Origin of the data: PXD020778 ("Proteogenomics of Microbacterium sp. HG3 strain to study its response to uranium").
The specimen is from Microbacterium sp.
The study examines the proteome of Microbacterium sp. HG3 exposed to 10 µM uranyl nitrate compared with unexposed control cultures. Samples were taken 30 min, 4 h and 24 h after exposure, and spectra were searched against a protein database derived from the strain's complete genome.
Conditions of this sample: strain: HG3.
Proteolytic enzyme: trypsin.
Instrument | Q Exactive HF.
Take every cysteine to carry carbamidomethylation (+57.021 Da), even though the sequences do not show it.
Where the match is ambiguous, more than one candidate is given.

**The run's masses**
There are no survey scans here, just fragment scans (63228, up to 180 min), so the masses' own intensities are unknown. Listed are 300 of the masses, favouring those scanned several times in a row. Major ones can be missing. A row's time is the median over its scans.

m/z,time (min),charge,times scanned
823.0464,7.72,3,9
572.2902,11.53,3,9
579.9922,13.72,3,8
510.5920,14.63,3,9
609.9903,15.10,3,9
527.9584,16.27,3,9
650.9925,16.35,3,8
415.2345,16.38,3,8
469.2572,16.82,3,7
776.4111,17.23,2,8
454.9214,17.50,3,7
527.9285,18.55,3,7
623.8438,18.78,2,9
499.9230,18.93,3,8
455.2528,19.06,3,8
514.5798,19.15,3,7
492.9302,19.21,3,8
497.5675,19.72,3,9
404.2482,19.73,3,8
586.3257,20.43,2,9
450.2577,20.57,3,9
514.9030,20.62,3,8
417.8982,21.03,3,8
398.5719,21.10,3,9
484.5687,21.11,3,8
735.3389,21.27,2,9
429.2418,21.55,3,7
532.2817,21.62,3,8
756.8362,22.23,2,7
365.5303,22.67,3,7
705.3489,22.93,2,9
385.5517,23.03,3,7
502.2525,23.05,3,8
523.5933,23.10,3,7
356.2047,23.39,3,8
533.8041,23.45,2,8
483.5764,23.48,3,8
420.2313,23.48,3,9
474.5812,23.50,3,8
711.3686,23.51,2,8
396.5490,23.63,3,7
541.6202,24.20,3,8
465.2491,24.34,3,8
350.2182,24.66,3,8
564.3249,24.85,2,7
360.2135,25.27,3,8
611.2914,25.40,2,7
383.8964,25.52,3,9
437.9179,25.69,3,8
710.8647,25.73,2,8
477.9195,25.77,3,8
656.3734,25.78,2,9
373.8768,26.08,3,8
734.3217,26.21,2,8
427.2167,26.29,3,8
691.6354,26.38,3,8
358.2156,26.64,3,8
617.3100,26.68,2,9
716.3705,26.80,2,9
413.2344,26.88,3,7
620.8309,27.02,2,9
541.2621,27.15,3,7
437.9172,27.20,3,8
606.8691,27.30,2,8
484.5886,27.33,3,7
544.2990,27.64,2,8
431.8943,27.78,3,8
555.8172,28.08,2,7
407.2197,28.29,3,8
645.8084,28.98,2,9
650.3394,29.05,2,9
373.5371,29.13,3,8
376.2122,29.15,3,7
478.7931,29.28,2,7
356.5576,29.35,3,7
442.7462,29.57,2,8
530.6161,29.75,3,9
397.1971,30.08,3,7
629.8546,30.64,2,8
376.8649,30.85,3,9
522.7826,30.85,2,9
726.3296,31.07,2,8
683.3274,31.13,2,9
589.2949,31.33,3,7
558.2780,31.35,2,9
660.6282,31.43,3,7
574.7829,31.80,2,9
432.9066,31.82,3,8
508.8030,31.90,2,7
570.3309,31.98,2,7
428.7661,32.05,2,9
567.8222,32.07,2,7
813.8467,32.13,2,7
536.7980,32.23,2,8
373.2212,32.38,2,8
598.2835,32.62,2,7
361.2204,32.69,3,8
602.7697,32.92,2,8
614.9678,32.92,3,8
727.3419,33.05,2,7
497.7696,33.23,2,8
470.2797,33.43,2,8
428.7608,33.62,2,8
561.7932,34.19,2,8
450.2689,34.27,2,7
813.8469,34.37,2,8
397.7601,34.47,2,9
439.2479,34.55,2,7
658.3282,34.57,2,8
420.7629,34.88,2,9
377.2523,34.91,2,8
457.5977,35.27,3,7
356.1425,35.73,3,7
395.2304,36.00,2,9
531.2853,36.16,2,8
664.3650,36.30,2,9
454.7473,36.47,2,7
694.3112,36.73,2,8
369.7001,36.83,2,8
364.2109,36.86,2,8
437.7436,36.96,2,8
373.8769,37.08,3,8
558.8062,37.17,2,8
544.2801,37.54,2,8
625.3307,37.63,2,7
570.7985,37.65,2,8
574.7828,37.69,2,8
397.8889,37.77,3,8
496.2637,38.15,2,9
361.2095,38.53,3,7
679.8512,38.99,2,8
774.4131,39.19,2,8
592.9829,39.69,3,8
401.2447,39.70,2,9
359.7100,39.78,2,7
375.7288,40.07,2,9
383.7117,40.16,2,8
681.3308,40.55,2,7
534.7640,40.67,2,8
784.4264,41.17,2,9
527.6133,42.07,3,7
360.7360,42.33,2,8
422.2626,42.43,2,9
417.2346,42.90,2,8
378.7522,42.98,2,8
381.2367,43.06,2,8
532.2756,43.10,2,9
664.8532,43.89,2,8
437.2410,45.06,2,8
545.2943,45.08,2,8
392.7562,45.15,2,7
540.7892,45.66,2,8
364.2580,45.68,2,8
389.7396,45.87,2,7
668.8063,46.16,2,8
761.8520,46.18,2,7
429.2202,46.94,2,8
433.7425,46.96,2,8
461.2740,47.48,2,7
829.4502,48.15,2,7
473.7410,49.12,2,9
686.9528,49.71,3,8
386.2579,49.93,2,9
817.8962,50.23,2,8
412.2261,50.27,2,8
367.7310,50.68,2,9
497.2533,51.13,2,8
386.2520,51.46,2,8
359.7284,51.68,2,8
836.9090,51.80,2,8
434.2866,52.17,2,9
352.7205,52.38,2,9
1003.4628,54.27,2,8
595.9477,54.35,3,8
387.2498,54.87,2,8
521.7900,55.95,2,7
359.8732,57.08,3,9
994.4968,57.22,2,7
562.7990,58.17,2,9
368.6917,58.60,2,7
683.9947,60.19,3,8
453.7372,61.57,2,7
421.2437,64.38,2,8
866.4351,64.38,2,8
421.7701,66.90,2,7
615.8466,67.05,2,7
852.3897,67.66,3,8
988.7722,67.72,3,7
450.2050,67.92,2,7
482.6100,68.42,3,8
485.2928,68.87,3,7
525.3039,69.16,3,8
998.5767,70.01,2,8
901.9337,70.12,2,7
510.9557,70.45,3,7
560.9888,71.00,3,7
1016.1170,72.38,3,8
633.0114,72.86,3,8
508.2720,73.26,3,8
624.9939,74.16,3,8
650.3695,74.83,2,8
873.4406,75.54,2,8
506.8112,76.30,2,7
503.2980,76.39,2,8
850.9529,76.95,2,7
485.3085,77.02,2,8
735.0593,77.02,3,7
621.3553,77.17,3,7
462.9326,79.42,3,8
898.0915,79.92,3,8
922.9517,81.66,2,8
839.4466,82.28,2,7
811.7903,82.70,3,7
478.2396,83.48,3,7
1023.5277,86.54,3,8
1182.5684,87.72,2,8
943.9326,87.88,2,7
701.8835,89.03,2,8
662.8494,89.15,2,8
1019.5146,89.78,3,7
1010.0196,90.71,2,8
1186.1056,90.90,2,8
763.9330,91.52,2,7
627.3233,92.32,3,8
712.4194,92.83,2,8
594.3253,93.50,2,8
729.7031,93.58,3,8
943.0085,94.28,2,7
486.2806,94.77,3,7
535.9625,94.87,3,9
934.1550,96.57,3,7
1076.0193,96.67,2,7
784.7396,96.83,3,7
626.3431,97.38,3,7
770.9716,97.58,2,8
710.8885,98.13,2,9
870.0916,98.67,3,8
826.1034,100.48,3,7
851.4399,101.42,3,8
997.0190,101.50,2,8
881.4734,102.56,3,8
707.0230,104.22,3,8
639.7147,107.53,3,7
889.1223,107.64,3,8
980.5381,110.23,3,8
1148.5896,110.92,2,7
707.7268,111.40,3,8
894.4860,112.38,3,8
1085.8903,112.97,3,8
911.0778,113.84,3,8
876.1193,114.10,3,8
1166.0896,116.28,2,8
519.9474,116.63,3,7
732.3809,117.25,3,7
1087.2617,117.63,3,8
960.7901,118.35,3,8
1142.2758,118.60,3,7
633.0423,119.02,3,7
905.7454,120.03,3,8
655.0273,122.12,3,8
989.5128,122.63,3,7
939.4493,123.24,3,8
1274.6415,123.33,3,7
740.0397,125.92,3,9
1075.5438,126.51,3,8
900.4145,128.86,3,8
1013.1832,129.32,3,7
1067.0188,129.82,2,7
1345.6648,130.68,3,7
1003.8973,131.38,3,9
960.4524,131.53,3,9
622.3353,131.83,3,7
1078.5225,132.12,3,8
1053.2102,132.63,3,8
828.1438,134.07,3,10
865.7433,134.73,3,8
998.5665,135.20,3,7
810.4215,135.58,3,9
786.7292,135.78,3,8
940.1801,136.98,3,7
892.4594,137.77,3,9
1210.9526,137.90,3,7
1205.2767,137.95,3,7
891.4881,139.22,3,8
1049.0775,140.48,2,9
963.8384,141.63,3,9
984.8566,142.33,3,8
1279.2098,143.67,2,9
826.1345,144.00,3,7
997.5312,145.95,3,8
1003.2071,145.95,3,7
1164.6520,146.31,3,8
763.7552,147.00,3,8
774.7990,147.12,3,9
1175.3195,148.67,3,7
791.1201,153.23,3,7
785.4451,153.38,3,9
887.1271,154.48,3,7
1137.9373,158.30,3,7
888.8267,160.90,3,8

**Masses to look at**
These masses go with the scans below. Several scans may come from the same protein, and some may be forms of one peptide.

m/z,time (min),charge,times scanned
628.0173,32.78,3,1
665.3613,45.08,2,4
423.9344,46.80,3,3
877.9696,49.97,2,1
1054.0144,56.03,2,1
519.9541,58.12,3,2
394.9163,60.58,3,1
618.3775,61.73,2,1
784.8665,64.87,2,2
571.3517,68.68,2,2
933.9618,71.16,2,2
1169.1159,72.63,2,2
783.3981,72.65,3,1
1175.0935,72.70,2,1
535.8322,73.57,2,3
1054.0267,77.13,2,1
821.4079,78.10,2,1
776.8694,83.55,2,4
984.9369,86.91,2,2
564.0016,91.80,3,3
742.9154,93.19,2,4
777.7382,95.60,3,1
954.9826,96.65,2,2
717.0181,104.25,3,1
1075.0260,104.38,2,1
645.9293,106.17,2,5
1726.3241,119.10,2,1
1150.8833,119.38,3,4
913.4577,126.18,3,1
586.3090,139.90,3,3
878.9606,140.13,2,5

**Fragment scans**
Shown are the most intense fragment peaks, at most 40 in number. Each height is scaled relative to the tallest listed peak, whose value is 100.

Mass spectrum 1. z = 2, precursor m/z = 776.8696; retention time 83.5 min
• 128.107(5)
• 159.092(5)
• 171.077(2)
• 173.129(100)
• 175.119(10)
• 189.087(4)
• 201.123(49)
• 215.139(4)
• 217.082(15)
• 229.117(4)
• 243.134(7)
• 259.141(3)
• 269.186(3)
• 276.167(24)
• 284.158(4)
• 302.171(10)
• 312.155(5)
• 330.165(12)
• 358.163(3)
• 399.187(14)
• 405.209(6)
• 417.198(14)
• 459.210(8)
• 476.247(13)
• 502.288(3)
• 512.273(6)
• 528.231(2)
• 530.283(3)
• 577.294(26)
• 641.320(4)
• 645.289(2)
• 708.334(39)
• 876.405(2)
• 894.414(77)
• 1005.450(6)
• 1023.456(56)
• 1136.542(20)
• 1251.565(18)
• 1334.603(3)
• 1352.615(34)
Call: SITDLEWMTAETR
Posterior probability: 0.99
Ion assignments:
- y1, 175.12
- y2, 276.17
- y3, 405.21
- y4, 476.25
- y5, 577.29
- y6, 708.33
- y7, 894.41
- y8, 1023.46
- y9, 1136.54
- y10, 1251.57
- y11, 1352.62
- b2, 201.12
- b3, 302.17
- b4, 417.20
- b5, 530.28
- y2-NH3, 259.14
- y7-H2O, 876.41
- y8-H2O, 1005.45
- y11-H2O, 1334.60
- b3-H2O, 284.16
- b4-H2O, 399.19
- b5-H2O, 512.27
- b6-H2O, 641.32
- a2, 173.13
- a5, 502.29
- TD-CO internal, 189.09
- IT internal, 215.14
- TD internal, 217.08
- DL internal, 229.12
- LE internal, 243.13
- ITD-H2O internal, 312.16
- ITD internal, 330.17
- DLE internal, 358.16
- TDLE internal, 459.21
- imm(W), 159.09

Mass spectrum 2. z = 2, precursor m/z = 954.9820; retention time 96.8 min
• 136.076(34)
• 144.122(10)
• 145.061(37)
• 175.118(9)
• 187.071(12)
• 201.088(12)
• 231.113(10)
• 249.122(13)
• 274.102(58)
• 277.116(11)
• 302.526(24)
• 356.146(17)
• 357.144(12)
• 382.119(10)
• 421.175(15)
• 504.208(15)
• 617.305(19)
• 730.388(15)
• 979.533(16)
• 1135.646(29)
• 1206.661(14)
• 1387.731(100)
Call: SGEFTPYANVILHAGVAY
Posterior probability: 0.90
Ion assignments:
- y6, 617.31
- y7, 730.39
- y13, 1387.73
- b2, 145.06
- b3, 274.10
- b4, 421.18
- b5-H2O, 504.21
- GE internal, 187.07
- FT-H2O internal, 231.11
- FT internal, 249.12
- EF internal, 277.12
- imm(Y), 136.08

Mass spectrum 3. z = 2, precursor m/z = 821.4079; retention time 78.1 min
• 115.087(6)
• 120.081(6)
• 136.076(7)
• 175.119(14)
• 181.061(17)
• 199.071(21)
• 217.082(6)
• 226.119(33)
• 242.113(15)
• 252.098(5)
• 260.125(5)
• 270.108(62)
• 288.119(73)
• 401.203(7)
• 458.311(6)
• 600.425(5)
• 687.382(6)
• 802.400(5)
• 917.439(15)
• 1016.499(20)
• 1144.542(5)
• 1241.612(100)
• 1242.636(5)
Call: [Acetyl]-SSALPQVDDNDLVAR
Posterior probability: 0.99
Ion assignments:
- y1, 175.12
- y4, 458.31
- y6, 687.38
- y7, 802.40
- y8, 917.44
- y9, 1016.50
- y11, 1241.61
- b2, 217.08
- b3, 288.12
- b4, 401.20
- b2-H2O, 199.07
- b3-H2O, 270.11
- a3, 260.13
- PQ internal, 226.12

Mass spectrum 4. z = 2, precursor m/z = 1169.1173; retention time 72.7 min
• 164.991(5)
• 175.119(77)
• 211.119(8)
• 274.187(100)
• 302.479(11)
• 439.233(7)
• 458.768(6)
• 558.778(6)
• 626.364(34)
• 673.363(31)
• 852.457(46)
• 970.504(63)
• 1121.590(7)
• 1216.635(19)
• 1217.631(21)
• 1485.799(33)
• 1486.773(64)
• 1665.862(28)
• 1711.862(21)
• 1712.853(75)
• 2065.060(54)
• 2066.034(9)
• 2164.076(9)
Call: GLLDARPEPTAPAFVENGVEVR
Posterior probability: 0.90
Ion assignments:
- y1, 175.12
- y2, 274.19
- y6, 673.36
- y11, 1216.64
- y16, 1711.86
- b6, 626.36
- b8, 852.46
- b11, 1121.59
- y11+i, 1217.63

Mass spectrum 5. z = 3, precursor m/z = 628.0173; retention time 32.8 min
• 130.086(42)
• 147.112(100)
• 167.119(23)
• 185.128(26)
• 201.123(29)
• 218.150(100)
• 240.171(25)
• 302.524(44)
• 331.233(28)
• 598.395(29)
Call: KTVDLDRDNGVAPGIIAK
Posterior probability: 0.60
Other possibilities: other [0.40]
Ion assignments:
- y1, 147.11
- y2, 218.15
- y3, 331.23
- y6, 598.40
- y1-NH3, 130.09
- y2-NH3, 201.12
- IA internal, 185.13

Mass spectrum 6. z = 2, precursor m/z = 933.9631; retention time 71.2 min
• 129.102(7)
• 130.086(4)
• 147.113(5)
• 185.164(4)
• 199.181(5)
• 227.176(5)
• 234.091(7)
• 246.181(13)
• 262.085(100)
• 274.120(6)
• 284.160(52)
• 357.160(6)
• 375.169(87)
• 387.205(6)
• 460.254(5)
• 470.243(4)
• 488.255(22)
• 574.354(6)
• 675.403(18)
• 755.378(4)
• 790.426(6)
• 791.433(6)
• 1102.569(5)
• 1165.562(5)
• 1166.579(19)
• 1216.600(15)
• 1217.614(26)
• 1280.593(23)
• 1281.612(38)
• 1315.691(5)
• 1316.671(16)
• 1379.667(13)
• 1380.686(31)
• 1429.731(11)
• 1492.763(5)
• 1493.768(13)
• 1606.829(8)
Call: TCLLVDDM[Oxidation]IDTGGTIVK
Posterior probability: 0.99
Ion assignments:
- y1, 147.11
- y2, 246.18
- y6, 574.35
- y7, 675.40
- y8, 790.43
- y11, 1165.56
- y12, 1280.59
- y13, 1379.67
- y14, 1492.76
- b2, 262.09
- b3, 375.17
- b4, 488.26
- y1-H2O, 129.10
- y1-NH3, 130.09
- y8-NH3^2, 387.21
- y12-CH4SO, 1216.60
- b3-H2O, 357.16
- b4-H2O, 470.24
- a2, 234.09
- LL-CO internal, 199.18
- LL internal, 227.18
- CL internal, 274.12

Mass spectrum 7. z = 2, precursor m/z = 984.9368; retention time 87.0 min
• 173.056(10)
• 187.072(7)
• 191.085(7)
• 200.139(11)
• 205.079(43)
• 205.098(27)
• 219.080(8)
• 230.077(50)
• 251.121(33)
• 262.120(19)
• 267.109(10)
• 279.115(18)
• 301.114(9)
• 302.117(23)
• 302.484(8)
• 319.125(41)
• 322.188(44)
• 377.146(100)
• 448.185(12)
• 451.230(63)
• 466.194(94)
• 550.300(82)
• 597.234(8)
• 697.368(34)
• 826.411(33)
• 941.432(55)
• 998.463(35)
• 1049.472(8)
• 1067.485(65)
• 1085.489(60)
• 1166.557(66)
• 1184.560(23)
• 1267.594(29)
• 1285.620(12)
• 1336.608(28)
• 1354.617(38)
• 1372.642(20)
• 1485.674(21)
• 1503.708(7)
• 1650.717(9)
Call: AIHEVFEDGSVTSMFGGDA
Posterior probability: 0.99
Ion assignments:
- y2, 205.08
- y4, 319.13
- y5, 466.19
- y6, 597.23
- b3, 322.19
- b4, 451.23
- b5, 550.30
- b6, 697.37
- b7, 826.41
- b8, 941.43
- b9, 998.46
- b10, 1085.49
- b11, 1184.56
- b12, 1285.62
- b13, 1372.64
- y2-H2O, 187.07
- y4-H2O, 301.11
- y5-H2O, 448.19
- b10-H2O, 1067.49
- b11-H2O, 1166.56
- b12-H2O, 1267.59
- b13-H2O, 1354.62
- b14-H2O, 1485.67
- DG internal, 173.06
- SM-CO internal, 191.09
- FG internal, 205.10
- SM internal, 219.08
- GGD internal, 230.08
- MF-CO internal, 251.12
- FGG internal, 262.12
- HE internal, 267.11
- MF internal, 279.12
- FGGD internal, 377.15

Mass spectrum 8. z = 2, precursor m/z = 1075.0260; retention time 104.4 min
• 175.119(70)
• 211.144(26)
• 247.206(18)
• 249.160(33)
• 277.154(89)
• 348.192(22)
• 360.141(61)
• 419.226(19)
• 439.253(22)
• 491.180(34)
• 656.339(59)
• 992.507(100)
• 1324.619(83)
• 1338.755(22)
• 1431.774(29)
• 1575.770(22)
Call: [Acetyl]-TTDMIDPLVEPPAAPPTADR
Posterior probability: 0.90
Ion assignments:
- y1, 175.12
- y6, 656.34
- y10, 992.51
- b3, 360.14
- b4, 491.18
- PL internal, 211.14
- IDPL internal, 439.25

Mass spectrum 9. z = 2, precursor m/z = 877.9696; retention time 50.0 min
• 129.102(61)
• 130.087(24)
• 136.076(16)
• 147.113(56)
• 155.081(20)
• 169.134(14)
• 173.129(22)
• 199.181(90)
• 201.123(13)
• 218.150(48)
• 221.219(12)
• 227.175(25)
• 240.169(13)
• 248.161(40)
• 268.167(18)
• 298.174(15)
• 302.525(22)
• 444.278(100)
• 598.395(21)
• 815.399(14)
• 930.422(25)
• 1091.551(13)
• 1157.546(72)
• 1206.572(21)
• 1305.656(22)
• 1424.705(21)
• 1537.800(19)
Call: TVDLDRDN[Deamidated]GVAPGIIAK
Posterior probability: 0.85
Other possibilities: other [0.15]
Ion assignments:
- y1, 147.11
- y2, 218.15
- y6, 598.40
- b2, 201.12
- b7, 815.40
- b8, 930.42
- b11, 1157.55
- b14, 1424.71
- b15, 1537.80
- y1-H2O, 129.10
- y1-NH3, 130.09
- a2, 173.13
- VAP internal, 268.17

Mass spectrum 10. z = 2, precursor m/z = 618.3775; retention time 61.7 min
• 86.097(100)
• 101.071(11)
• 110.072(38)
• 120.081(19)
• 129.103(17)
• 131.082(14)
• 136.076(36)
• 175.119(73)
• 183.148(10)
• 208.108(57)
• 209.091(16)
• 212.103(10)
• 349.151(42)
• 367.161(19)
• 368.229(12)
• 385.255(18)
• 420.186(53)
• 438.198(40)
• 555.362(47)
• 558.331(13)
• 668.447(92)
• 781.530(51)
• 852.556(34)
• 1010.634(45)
Call: QPGTAIIAVPLR
Posterior probability: 0.99
Ion assignments:
- y1, 175.12
- y3, 385.26
- y5, 555.36
- y6, 668.45
- y7, 781.53
- y10, 1010.63
- y3-NH3, 368.23
- b2-H2O, 208.11
- b2-NH3, 209.09
- b4-NH3, 367.16
- b5-NH3, 438.20
- a1, 101.07
- imm(L/I), 86.10

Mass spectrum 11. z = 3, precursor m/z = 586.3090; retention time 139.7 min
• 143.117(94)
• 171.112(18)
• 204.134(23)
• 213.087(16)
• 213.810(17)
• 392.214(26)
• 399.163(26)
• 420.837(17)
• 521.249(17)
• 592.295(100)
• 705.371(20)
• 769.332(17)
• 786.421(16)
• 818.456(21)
Call: GLPDWIEQLIAESTGK
Posterior probability: 0.90
Ion assignments:
- y2, 204.13
- y4, 392.21
- y5, 521.25
- y6, 592.30
- y7, 705.37
- y8, 818.46
- b2, 171.11
- a2, 143.12
- PD internal, 213.09
- PDW internal, 399.16

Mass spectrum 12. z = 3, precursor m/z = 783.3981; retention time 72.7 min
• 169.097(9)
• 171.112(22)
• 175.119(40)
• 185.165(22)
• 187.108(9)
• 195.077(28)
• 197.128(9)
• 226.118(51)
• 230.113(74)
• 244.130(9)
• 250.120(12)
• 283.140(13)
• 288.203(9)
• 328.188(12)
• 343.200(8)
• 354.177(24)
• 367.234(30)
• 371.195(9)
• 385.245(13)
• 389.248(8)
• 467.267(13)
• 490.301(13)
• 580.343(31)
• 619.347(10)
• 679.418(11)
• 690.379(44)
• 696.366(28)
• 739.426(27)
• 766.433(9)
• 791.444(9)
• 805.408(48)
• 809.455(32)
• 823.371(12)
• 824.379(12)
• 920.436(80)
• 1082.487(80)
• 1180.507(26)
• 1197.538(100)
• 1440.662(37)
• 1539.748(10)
Call: TQPQGALLVGSVNYDDAETTIR
Posterior probability: 0.99
Ion assignments:
- y1, 175.12
- y2, 288.20
- y3, 389.25
- y4, 490.30
- y5, 619.35
- y6, 690.38
- y7, 805.41
- y8, 920.44
- y10, 1197.54
- y13, 1440.66
- y14, 1539.75
- b2, 230.11
- b7, 696.37
- b8, 809.46
- y10-NH3, 1180.51
- b8-H2O, 791.44
- SV-H2O internal, 169.10
- SV internal, 187.11
- QP internal, 226.12
- VGS internal, 244.13
- PQG internal, 283.14
- VGSV internal, 343.20
- QPQ internal, 354.18
- PQGALL internal, 580.34

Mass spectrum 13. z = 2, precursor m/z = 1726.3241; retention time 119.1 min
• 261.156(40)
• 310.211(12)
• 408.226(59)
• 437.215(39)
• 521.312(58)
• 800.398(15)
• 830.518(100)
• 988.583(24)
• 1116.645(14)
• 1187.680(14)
Call: DFTQPGGPQSYIYDASMNYQAQGTPLVIFGGK picked at isotope +1
Posterior probability: 0.55
Other possibilities: other [0.45]
Ion assignments:
- y3, 261.16
- y4, 408.23
- y5, 521.31
- y8, 830.52
- y10, 988.58
- y11, 1116.65
- y12, 1187.68
- PLV internal, 310.21
- PGGPQ internal, 437.22

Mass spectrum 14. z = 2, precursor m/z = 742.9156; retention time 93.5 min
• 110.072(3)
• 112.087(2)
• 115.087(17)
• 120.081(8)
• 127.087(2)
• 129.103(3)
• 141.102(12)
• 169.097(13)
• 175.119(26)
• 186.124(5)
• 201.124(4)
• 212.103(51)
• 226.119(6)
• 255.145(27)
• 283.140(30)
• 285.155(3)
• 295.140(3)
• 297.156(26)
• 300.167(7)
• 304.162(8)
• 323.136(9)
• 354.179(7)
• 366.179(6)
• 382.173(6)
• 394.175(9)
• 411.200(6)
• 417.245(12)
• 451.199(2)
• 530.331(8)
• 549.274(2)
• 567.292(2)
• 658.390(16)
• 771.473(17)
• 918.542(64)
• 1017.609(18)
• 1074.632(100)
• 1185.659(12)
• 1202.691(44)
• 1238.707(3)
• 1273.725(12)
Call: GGPAQGVFLQILER
Posterior probability: 0.99
Ion assignments:
- y1, 175.12
- y2, 304.16
- y3, 417.25
- y4, 530.33
- y5, 658.39
- y6, 771.47
- y7, 918.54
- y8, 1017.61
- y9, 1074.63
- y10, 1202.69
- y11, 1273.73
- b3, 212.10
- b4, 283.14
- b5, 411.20
- b7, 567.29
- y10-NH3, 1185.66
- b5-NH3, 394.18
- b6-NH3, 451.20
- b7-H2O, 549.27
- a4, 255.15
- PA-CO internal, 141.10
- PA internal, 169.10
- GPA internal, 226.12
- QGV internal, 285.16
- PAQ internal, 297.16
- GPAQ internal, 354.18
- imm(R-NH3), 112.09
- imm(F), 120.08

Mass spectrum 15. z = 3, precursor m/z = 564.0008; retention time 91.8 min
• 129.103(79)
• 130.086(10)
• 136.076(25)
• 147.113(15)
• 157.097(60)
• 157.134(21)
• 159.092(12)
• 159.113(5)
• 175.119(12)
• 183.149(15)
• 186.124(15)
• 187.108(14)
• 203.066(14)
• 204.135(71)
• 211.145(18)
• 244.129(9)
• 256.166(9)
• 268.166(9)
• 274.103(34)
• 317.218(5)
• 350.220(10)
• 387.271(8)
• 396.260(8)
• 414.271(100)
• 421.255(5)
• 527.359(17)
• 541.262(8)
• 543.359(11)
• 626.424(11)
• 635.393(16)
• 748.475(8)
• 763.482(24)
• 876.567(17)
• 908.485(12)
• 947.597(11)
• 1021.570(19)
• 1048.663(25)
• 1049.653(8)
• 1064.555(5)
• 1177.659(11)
Call: VGVSDALTALHVIPIGK
Posterior probability: 0.99
Ion assignments:
- y1, 147.11
- y2, 204.14
- y3, 317.22
- y3^2, 159.11
- y4, 414.27
- y5, 527.36
- y6, 626.42
- y7, 763.48
- y8, 876.57
- y9, 947.60
- b2, 157.10
- b3, 256.17
- y1-NH3, 130.09
- y2-H2O, 186.12
- y2-NH3, 187.11
- y4-H2O, 396.26
- a2, 129.10
- IP-CO internal, 183.15
- SD internal, 203.07
- IP internal, 211.15
- GVS internal, 244.13
- PIG internal, 268.17
- SDA internal, 274.10
- LHV internal, 350.22
- ALHV internal, 421.26

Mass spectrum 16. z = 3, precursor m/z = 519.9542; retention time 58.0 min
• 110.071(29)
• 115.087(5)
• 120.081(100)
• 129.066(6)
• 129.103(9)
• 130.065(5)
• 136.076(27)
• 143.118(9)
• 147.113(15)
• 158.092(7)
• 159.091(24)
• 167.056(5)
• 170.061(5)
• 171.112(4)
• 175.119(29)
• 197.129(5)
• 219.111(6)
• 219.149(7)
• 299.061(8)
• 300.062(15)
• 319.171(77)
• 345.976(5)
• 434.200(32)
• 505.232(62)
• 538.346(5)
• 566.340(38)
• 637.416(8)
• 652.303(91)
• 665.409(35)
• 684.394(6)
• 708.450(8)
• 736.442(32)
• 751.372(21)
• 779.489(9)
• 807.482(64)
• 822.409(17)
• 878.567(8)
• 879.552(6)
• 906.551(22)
Call: RPLAGAVAAVFADGSR
Posterior probability: 0.99
Ion assignments:
- y1, 175.12
- y3, 319.17
- y4, 434.20
- y5, 505.23
- y6, 652.30
- y7, 751.37
- y8, 822.41
- b6, 566.34
- b7, 665.41
- b8, 736.44
- b9, 807.48
- b10, 906.55
- y1-NH3, 158.09
- a6, 538.35
- a7, 637.42
- a8, 708.45
- a9, 779.49
- AG internal, 129.07
- AV-CO internal, 143.12
- AV internal, 171.11
- FA internal, 219.11
- imm(F), 120.08

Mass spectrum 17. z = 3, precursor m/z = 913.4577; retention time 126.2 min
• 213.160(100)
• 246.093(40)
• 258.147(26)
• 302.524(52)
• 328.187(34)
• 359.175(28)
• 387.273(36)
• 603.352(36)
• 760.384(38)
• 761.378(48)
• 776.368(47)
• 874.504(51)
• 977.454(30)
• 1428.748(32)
Call: VLDSWLAENGLPAEESAPVSAPASTAR
Posterior probability: 0.60
Other possibilities: other [0.40]
Ion assignments:
- y8, 760.38
- b2, 213.16
- b3, 328.19
- VSA internal, 258.15

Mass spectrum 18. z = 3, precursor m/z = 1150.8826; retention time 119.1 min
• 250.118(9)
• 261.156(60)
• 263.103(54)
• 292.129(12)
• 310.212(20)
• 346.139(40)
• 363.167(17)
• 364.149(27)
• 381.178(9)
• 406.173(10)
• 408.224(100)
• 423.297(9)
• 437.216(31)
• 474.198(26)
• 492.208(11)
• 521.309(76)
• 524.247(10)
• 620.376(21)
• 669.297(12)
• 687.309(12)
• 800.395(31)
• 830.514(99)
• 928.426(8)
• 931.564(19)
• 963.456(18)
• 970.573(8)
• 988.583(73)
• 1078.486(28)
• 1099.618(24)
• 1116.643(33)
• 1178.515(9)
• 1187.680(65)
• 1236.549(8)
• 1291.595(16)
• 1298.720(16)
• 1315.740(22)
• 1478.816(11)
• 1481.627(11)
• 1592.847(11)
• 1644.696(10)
Call: DFTQPGGPQSYIYDASMNYQAQGTPLVIFGGK
Posterior probability: 0.99
Ion assignments:
- y3, 261.16
- y4, 408.22
- y5, 521.31
- y6, 620.38
- y8, 830.51
- y9, 931.56
- y10, 988.58
- y11, 1116.64
- y12, 1187.68
- y13, 1315.74
- y15, 1592.85
- b2, 263.10
- b3, 364.15
- b4, 492.21
- b9, 928.43
- b11, 1178.52
- b12, 1291.60
- y10-H2O, 970.57
- y11-NH3, 1099.62
- y13-NH3, 1298.72
- b3-H2O, 346.14
- b4-H2O, 474.20
- YQ internal, 292.13
- PLV internal, 310.21
- YQA internal, 363.17
- NYQ internal, 406.17
- PLVI internal, 423.30
- PGGPQ internal, 437.22
- PGGPQS internal, 524.25

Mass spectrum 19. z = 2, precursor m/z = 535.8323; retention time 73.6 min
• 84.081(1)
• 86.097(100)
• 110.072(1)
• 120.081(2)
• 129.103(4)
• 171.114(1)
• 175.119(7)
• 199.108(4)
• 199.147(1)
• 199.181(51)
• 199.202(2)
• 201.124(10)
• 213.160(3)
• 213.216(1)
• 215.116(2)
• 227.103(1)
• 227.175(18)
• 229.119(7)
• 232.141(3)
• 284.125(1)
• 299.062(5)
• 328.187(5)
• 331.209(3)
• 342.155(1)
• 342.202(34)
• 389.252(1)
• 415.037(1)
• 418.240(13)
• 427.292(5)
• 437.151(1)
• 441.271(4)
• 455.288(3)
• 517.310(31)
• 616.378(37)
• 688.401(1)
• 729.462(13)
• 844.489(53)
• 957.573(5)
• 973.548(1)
Call: LLDIVVSVGR
Posterior probability: 0.99
Ion assignments:
- y1, 175.12
- y2, 232.14
- y3, 331.21
- y4, 418.24
- y5, 517.31
- y6, 616.38
- y7, 729.46
- y8, 844.49
- y9, 957.57
- b2, 227.18
- b3, 342.20
- b4, 455.29
- y2-NH3, 215.12
- a2, 199.18
- a4, 427.29
- LD-CO internal, 201.12
- IV internal, 213.16
- LD internal, 229.12
- DIV internal, 328.19
- LDIV internal, 441.27
- imm(L/I), 86.10

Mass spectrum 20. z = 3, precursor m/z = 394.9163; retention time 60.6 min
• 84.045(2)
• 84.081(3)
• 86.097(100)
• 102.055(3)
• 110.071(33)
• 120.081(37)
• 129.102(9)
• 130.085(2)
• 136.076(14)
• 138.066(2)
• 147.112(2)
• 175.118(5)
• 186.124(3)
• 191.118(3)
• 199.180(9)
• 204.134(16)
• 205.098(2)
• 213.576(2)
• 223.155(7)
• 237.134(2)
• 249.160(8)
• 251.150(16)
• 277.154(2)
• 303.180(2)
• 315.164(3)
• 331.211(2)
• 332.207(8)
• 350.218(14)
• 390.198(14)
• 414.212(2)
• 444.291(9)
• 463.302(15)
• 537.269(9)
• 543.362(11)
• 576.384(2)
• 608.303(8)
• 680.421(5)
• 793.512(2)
Call: ILYLHVIGVR
Posterior probability: 0.99
Ion assignments:
- y1, 175.12
- y3, 331.21
- y4, 444.29
- y5, 543.36
- y6, 680.42
- y7, 793.51
- a2, 199.18
- HV internal, 237.13
- LY-CO internal, 249.16
- LY internal, 277.15
- YLH internal, 414.21
- imm(L/I), 86.10
- imm(H), 110.07
- imm(Y), 136.08
Apparently also in the isolation window: HLVLLAFGEGK, 3+, precursor 395.23. Ions: y1 147.11, y2 204.13, b2 251.15, b3 350.22, y4 390.20, b4 463.30, y5 537.27, b5 576.38, y6 608.30

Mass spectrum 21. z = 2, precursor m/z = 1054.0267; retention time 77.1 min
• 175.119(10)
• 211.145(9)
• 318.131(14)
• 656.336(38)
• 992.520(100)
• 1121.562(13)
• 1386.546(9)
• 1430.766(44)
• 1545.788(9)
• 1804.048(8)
Against scan 8, this peptide measures about 42.00 Da lighter. The peaks in common include that scan's y1, y6 and y10.
Call: TTDMIDPLVEPPAAPPTADR
Posterior probability: 0.90
Ion assignments:
- y1, 175.12
- y6, 656.34
- y10, 992.52
- y11, 1121.56
- y14, 1430.77
- y15, 1545.79
- b3, 318.13
- PL internal, 211.15

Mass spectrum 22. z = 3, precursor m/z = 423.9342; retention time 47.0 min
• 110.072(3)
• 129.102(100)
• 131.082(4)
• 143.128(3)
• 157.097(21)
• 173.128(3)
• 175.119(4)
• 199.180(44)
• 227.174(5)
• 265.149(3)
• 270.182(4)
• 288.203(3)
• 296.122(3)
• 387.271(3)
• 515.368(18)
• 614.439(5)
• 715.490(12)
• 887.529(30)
Call: GVLIGDTVVLRK
Posterior probability: 0.99
Ion assignments:
- y4, 515.37
- y5, 614.44
- y6, 715.49
- y8, 887.53
- b2, 157.10
- b3, 270.18
- a2, 129.10
- LI-CO internal, 199.18
- LI internal, 227.17

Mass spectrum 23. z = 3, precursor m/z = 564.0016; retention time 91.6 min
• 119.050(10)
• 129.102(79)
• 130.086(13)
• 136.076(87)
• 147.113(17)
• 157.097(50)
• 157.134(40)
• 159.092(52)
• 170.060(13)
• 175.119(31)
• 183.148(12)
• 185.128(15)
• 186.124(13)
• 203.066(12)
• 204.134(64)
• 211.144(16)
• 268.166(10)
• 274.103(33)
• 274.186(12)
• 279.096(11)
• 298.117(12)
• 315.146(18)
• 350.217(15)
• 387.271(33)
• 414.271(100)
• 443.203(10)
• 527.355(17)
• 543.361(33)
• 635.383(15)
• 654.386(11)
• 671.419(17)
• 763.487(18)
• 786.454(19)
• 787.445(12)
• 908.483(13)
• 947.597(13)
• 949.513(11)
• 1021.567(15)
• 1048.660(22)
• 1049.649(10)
The same precursor as scan 15 and at about the same time. Shared peaks include that scan's b2, y1, y2, y4, y5, y7 and y9.
Call: VGVSDALTALHVIPIGK
Posterior probability: 0.99
Ion assignments:
- y1, 147.11
- y2, 204.13
- y4, 414.27
- y5, 527.36
- y7, 763.49
- y9, 947.60
- y10, 1048.66
- b2, 157.10
- y1-NH3, 130.09
- y2-H2O, 186.12
- y16-NH3^2, 787.45
- a2, 129.10
- AL-CO internal, 157.13
- IP-CO internal, 183.15
- AL internal, 185.13
- SD internal, 203.07
- IP internal, 211.14
- PIG internal, 268.17
- SDA internal, 274.10
- LHV internal, 350.22

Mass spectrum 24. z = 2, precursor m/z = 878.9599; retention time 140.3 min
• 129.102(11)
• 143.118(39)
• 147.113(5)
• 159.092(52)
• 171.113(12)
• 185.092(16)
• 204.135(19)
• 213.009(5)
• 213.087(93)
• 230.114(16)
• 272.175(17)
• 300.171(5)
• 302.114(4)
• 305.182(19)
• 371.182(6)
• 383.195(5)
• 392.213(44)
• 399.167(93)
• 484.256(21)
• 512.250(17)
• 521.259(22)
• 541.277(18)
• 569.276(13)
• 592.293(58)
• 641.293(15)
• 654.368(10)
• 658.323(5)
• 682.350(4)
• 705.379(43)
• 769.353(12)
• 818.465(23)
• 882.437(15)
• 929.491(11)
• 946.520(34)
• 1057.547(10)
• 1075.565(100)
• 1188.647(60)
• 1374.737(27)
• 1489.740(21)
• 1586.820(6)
The same neutral mass as scan 11, at another charge. Shared peaks include scan 11's b2, y2, y4, y5, y6, y7 and y8.
Call: GLPDWIEQLIAESTGK
Posterior probability: 0.99
Ion assignments:
- y1, 147.11
- y2, 204.14
- y3, 305.18
- y4, 392.21
- y5, 521.26
- y6, 592.29
- y7, 705.38
- y8, 818.47
- y9, 946.52
- y10, 1075.57
- y11, 1188.65
- y12, 1374.74
- y13, 1489.74
- y14, 1586.82
- b2, 171.11
- b4, 383.20
- b5, 569.28
- b6, 682.35
- y1-H2O, 129.10
- y9-NH3, 929.49
- y10-H2O, 1057.55
- a2, 143.12
- a5, 541.28
- PD-CO internal, 185.09
- PD internal, 213.09
- WI-CO internal, 272.18
- WI internal, 300.17
- DW internal, 302.11
- PDW internal, 399.17
- LPDW internal, 512.25
- PDWIE internal, 641.29
- PDWIEQ internal, 769.35
- imm(W), 159.09

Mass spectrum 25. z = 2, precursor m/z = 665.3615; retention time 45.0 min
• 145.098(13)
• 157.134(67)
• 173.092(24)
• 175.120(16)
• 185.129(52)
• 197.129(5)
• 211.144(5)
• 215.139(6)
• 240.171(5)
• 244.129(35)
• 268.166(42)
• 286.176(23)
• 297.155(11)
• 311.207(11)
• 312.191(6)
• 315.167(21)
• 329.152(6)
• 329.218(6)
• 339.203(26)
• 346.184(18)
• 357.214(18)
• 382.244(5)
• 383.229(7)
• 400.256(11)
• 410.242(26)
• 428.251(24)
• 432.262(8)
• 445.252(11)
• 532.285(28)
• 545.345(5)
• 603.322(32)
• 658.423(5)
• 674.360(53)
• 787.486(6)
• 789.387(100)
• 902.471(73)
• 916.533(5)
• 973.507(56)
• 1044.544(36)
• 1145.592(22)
Call: ALTAAIDAASVGNR
Posterior probability: 0.99
Ion assignments:
- y1, 175.12
- y3, 346.18
- y4, 445.25
- y5, 532.29
- y6, 603.32
- y7, 674.36
- y8, 789.39
- y9, 902.47
- y10, 973.51
- y11, 1044.54
- y12, 1145.59
- b2, 185.13
- b3, 286.18
- b4, 357.21
- b5, 428.25
- b3-H2O, 268.17
- b4-H2O, 339.20
- b5-H2O, 410.24
- a2, 157.13
- a4, 329.22
- a5, 400.26
- TA-CO internal, 145.10
- TA internal, 173.09
- LT-H2O internal, 197.13
- LT internal, 215.14
- TAA internal, 244.13
- ASVG internal, 315.17

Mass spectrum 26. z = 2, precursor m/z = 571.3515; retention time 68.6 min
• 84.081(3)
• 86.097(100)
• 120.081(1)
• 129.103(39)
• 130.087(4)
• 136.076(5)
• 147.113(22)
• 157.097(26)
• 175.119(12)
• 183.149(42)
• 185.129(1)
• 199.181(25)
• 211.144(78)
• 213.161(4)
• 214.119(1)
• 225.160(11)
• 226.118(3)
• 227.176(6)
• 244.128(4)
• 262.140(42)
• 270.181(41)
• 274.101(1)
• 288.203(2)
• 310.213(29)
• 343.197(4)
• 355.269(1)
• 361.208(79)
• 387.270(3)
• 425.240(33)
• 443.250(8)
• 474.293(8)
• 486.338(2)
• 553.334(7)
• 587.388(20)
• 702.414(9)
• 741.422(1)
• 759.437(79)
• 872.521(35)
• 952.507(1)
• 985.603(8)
Against scan 22, the neutral mass is about 128.09 Da lighter. Shared peaks include scan 22's b2 and b3. Moved by the same mass: scan 22's y4 to 387.27 (y3 here), y5 to 486.34 (y4 here), y6 to 587.39 (y5 here), y8 to 759.44 (y7 here).
Call: GVLIGDTVVLR
Posterior probability: 0.99
Ion assignments:
- y1, 175.12
- y2, 288.20
- y3, 387.27
- y4, 486.34
- y5, 587.39
- y6, 702.41
- y7, 759.44
- y8, 872.52
- y9, 985.60
- b2, 157.10
- b3, 270.18
- y6-NH3^2, 343.20
- y7-H2O, 741.42
- a2, 129.10
- LI-CO internal, 199.18
- VL internal, 213.16
- LI internal, 227.18
- GDT internal, 274.10
- imm(L/I), 86.10

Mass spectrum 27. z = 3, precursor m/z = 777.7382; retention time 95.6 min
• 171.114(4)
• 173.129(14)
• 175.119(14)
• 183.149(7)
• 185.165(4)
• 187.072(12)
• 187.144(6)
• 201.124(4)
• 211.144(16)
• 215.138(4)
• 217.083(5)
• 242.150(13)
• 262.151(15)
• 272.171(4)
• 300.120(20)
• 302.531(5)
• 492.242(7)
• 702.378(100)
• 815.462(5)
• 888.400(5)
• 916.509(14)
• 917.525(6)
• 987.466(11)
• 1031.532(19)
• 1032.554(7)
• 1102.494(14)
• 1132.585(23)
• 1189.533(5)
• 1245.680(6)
Call: LQDSSIDEVVITDTIPLTESR
Posterior probability: 0.99
Ion assignments:
- y1, 175.12
- y2, 262.15
- y4, 492.24
- y6, 702.38
- y7, 815.46
- y8, 916.51
- y9, 1031.53
- y10, 1132.59
- y11, 1245.68
- b2, 242.15
- b8, 888.40
- b9, 987.47
- SI-CO internal, 173.13
- IP-CO internal, 183.15
- IT-CO internal, 187.14
- SI internal, 201.12
- IP internal, 211.14
- IT internal, 215.14
- TD internal, 217.08

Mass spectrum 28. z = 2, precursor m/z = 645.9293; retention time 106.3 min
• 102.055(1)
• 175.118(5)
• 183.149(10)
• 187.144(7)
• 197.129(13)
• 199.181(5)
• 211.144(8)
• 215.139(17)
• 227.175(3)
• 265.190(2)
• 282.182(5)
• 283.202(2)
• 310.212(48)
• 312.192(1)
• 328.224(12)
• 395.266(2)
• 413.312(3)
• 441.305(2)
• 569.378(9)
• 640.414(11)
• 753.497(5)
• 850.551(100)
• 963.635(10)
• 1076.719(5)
Call: LTILPIAPLLAR
Posterior probability: 0.99
Ion assignments:
- y1, 175.12
- y5, 569.38
- y6, 640.41
- y7, 753.50
- y8, 850.55
- y9, 963.64
- y10, 1076.72
- b2, 215.14
- b3, 328.22
- b4, 441.31
- b2-H2O, 197.13
- b3-H2O, 310.21
- a2, 187.14
- a4, 413.31
- LP-CO internal, 183.15
- IL-CO internal, 199.18
- LP internal, 211.14
- IL internal, 227.18
- PIA internal, 282.18
- LPIA internal, 395.27

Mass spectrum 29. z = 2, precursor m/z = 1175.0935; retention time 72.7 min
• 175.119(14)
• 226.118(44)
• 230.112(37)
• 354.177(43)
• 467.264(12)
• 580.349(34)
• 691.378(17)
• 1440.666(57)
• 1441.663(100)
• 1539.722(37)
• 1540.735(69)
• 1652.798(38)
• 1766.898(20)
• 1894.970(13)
Call: TQPQGALLVGSVNYDDAETTIR picked at isotope +1
Posterior probability: 0.60
Other possibilities: other [0.40]
Ion assignments:
- y1, 175.12
- y13, 1440.67
- y14, 1539.72
- y15, 1652.80
- b2, 230.11
- QPQ internal, 354.18
- y13+i, 1441.66
- y14+i, 1540.74

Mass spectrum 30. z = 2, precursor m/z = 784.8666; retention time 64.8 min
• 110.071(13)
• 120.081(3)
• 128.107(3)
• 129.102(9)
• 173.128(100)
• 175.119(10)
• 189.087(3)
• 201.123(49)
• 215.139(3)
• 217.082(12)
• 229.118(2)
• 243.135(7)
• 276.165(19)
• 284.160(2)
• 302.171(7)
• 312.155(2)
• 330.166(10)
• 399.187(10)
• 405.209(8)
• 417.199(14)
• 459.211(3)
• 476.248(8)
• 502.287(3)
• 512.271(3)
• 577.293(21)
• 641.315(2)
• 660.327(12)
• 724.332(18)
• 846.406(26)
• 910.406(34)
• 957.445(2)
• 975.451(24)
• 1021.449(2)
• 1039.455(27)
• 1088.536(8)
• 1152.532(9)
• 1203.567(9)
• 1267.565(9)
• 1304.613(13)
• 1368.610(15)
Against scan 1, the neutral mass is about 15.99 Da heavier. Recurring here: scan 1's b2, b3, b4, y1, y2, y3, y4 and y5. Moved by the same mass: scan 1's y6 to 724.33, y7 to 910.41, y8 to 1039.46, y9 to 1152.53, y10 to 1267.57.
Call: SITDLEWM[Oxidation]TAETR
Posterior probability: 0.99
Ion assignments:
- y1, 175.12
- y2, 276.17
- y3, 405.21
- y4, 476.25
- y5, 577.29
- y6, 724.33
- y7, 910.41
- y8, 1039.46
- y9, 1152.53
- y10, 1267.57
- y11, 1368.61
- b2, 201.12
- b3, 302.17
- b4, 417.20
- y6-CH4SO, 660.33
- y7-CH4SO, 846.41
- y8-CH4SO, 975.45
- y8-H2O, 1021.45
- y9-CH4SO, 1088.54
- y10-CH4SO, 1203.57
- y11-CH4SO, 1304.61
- b3-H2O, 284.16
- b4-H2O, 399.19
- b5-H2O, 512.27
- b6-H2O, 641.32
- a2, 173.13
- TD-CO internal, 189.09
- IT internal, 215.14
- TD internal, 217.08
- DL internal, 229.12
- LE internal, 243.14
- ITD-H2O internal, 312.16
- ITD internal, 330.17
- TDLE internal, 459.21

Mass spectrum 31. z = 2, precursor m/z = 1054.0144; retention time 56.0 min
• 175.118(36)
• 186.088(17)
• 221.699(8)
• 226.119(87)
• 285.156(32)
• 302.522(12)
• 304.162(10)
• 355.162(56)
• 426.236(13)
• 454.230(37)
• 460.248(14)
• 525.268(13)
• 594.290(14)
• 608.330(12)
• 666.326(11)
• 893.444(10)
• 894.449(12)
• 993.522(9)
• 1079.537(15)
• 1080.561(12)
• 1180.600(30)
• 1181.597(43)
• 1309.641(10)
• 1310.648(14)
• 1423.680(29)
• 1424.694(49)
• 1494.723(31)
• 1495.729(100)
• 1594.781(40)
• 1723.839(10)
Call: no reliable match
Part of the spectrum fits: GTPQEVANETSVNTAFGVER, 2+, precursor 1053.51. Ions: y1 175.12, y2 304.16, y4 460.25, y8 893.44, y11 1180.60, y12 1309.64, y13 1423.68, y14 1494.72

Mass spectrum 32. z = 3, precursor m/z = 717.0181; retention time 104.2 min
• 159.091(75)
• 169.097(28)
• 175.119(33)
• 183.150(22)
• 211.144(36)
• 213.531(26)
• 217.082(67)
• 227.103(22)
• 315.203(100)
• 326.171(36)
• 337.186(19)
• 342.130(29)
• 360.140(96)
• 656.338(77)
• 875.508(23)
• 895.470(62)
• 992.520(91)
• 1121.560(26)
Same neutral mass as scan 8, at another charge and at about the same time. The peaks in common include scan 8's b3, y1, y6 and y10.
Call: [Acetyl]-TTDMIDPLVEPPAAPPTADR
Posterior probability: 0.90
Ion assignments:
- y1, 175.12
- y6, 656.34
- y9, 895.47
- y10, 992.52
- y11, 1121.56
- b3, 360.14
- b2-H2O, 227.10
- b3-H2O, 342.13
- PA internal, 169.10
- PL-CO internal, 183.15
- PL internal, 211.14
- TD internal, 217.08
- IDP internal, 326.17
- PPAA internal, 337.19

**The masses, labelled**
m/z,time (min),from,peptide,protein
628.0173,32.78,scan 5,KTVDLDRDNGVAPGIIAK (uncertain),"Ribose-phosphate diphosphokinase (A0ACD4B9B2), if the peptide is right"
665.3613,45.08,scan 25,ALTAAIDAASVGNR,-
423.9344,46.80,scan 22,GVLIGDTVVLRK,ligA
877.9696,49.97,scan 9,TVDLDRDN[Deamidated]GVAPGIIAK,Ribose-phosphate diphosphokinase (A0ACD4B9B2)
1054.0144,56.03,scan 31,unassigned,-
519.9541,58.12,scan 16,RPLAGAVAAVFADGSR,-
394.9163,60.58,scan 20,ILYLHVIGVR,Na+/H+ antiporter subunit E (A0ACD4B6K7)
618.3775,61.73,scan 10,QPGTAIIAVPLR,Na+/H+ antiporter subunit E (A0ACD4B6K7)
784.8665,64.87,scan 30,SITDLEWM[Oxidation]TAETR,-
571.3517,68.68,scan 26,GVLIGDTVVLR,ligA
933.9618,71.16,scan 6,TCLLVDDM[Oxidation]IDTGGTIVK,Ribose-phosphate diphosphokinase (A0ACD4B9B2)
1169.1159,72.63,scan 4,GLLDARPEPTAPAFVENGVEVR,Glucose-6-phosphate isomerase (A0AAJ5VDY1)
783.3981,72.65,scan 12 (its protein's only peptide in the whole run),TQPQGALLVGSVNYDDAETTIR,Uncharacterized protein (A0ACD4B4L3) (rests on one peptide)
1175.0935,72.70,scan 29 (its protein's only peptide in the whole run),TQPQGALLVGSVNYDDAETTIR picked at isotope +1 (uncertain),"Uncharacterized protein (A0ACD4B4L3), if the peptide is right (rests on one peptide)"
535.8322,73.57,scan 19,LLDIVVSVGR,ligA
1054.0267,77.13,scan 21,TTDMIDPLVEPPAAPPTADR,-
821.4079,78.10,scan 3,[Acetyl]-SSALPQVDDNDLVAR,-
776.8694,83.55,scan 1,SITDLEWMTAETR,-
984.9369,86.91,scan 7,AIHEVFEDGSVTSMFGGDA,Ribose-phosphate diphosphokinase (A0ACD4B9B2)
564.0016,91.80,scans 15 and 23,VGVSDALTALHVIPIGK,-
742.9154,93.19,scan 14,GGPAQGVFLQILER,Glucose-6-phosphate isomerase (A0AAJ5VDY1)
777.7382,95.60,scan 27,LQDSSIDEVVITDTIPLTESR,Ribose-phosphate diphosphokinase (A0ACD4B9B2)
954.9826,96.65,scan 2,SGEFTPYANVILHAGVAY,rbsD
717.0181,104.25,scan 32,[Acetyl]-TTDMIDPLVEPPAAPPTADR,-
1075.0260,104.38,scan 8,[Acetyl]-TTDMIDPLVEPPAAPPTADR,-
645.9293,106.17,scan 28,LTILPIAPLLAR,Ribose-phosphate diphosphokinase (A0ACD4B9B2)
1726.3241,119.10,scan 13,DFTQPGGPQSYIYDASMNYQAQGTPLVIFGGK picked at isotope +1 (uncertain),-
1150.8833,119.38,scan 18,DFTQPGGPQSYIYDASMNYQAQGTPLVIFGGK,-
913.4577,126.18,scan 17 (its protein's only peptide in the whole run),VLDSWLAENGLPAEESAPVSAPASTAR (uncertain),"Xaa-Pro dipeptidyl-peptidase-like domain-containing protein (A0AAD3X098), if the peptide is right (rests on one peptide)"
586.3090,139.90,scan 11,GLPDWIEQLIAESTGK,Glucose-6-phosphate isomerase (A0AAJ5VDY1)
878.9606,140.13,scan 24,GLPDWIEQLIAESTGK,Glucose-6-phosphate isomerase (A0AAJ5VDY1)

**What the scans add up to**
- Scans 4, 11, 14 and 24: 3 peptides of Glucose-6-phosphate isomerase (PWF71_07310, A0AAJ5VDY1, Microbacterium maritypicum). These scans cover residues 264-279, 368-389 and 465-478 of its 535 residues.
- Scans 6, 7, 9, 27 and 28: 5 peptides of Ribose-phosphate diphosphokinase (NMQ05_06000, A0ACD4B9B2, Microbacterium maritypicum). These scans cover residues 7-23, 243-259, 289-309 and 314-344 of its 344 residues. Scan 5 may belong here too.
- Scans 10 and 20: 2 peptides of Na+/H+ antiporter subunit E (NMQ05_00320, A0ACD4B6K7, Microbacterium maritypicum). These scans cover residues 97-108 and 139-148 of its 196 residues.
- Scans 19, 22 and 26: 3 peptides of DNA ligase (ligA, A0AAJ5SGP7, Microbacterium maritypicum). These scans cover residues 369-378 and 413-424 of its 777 residues.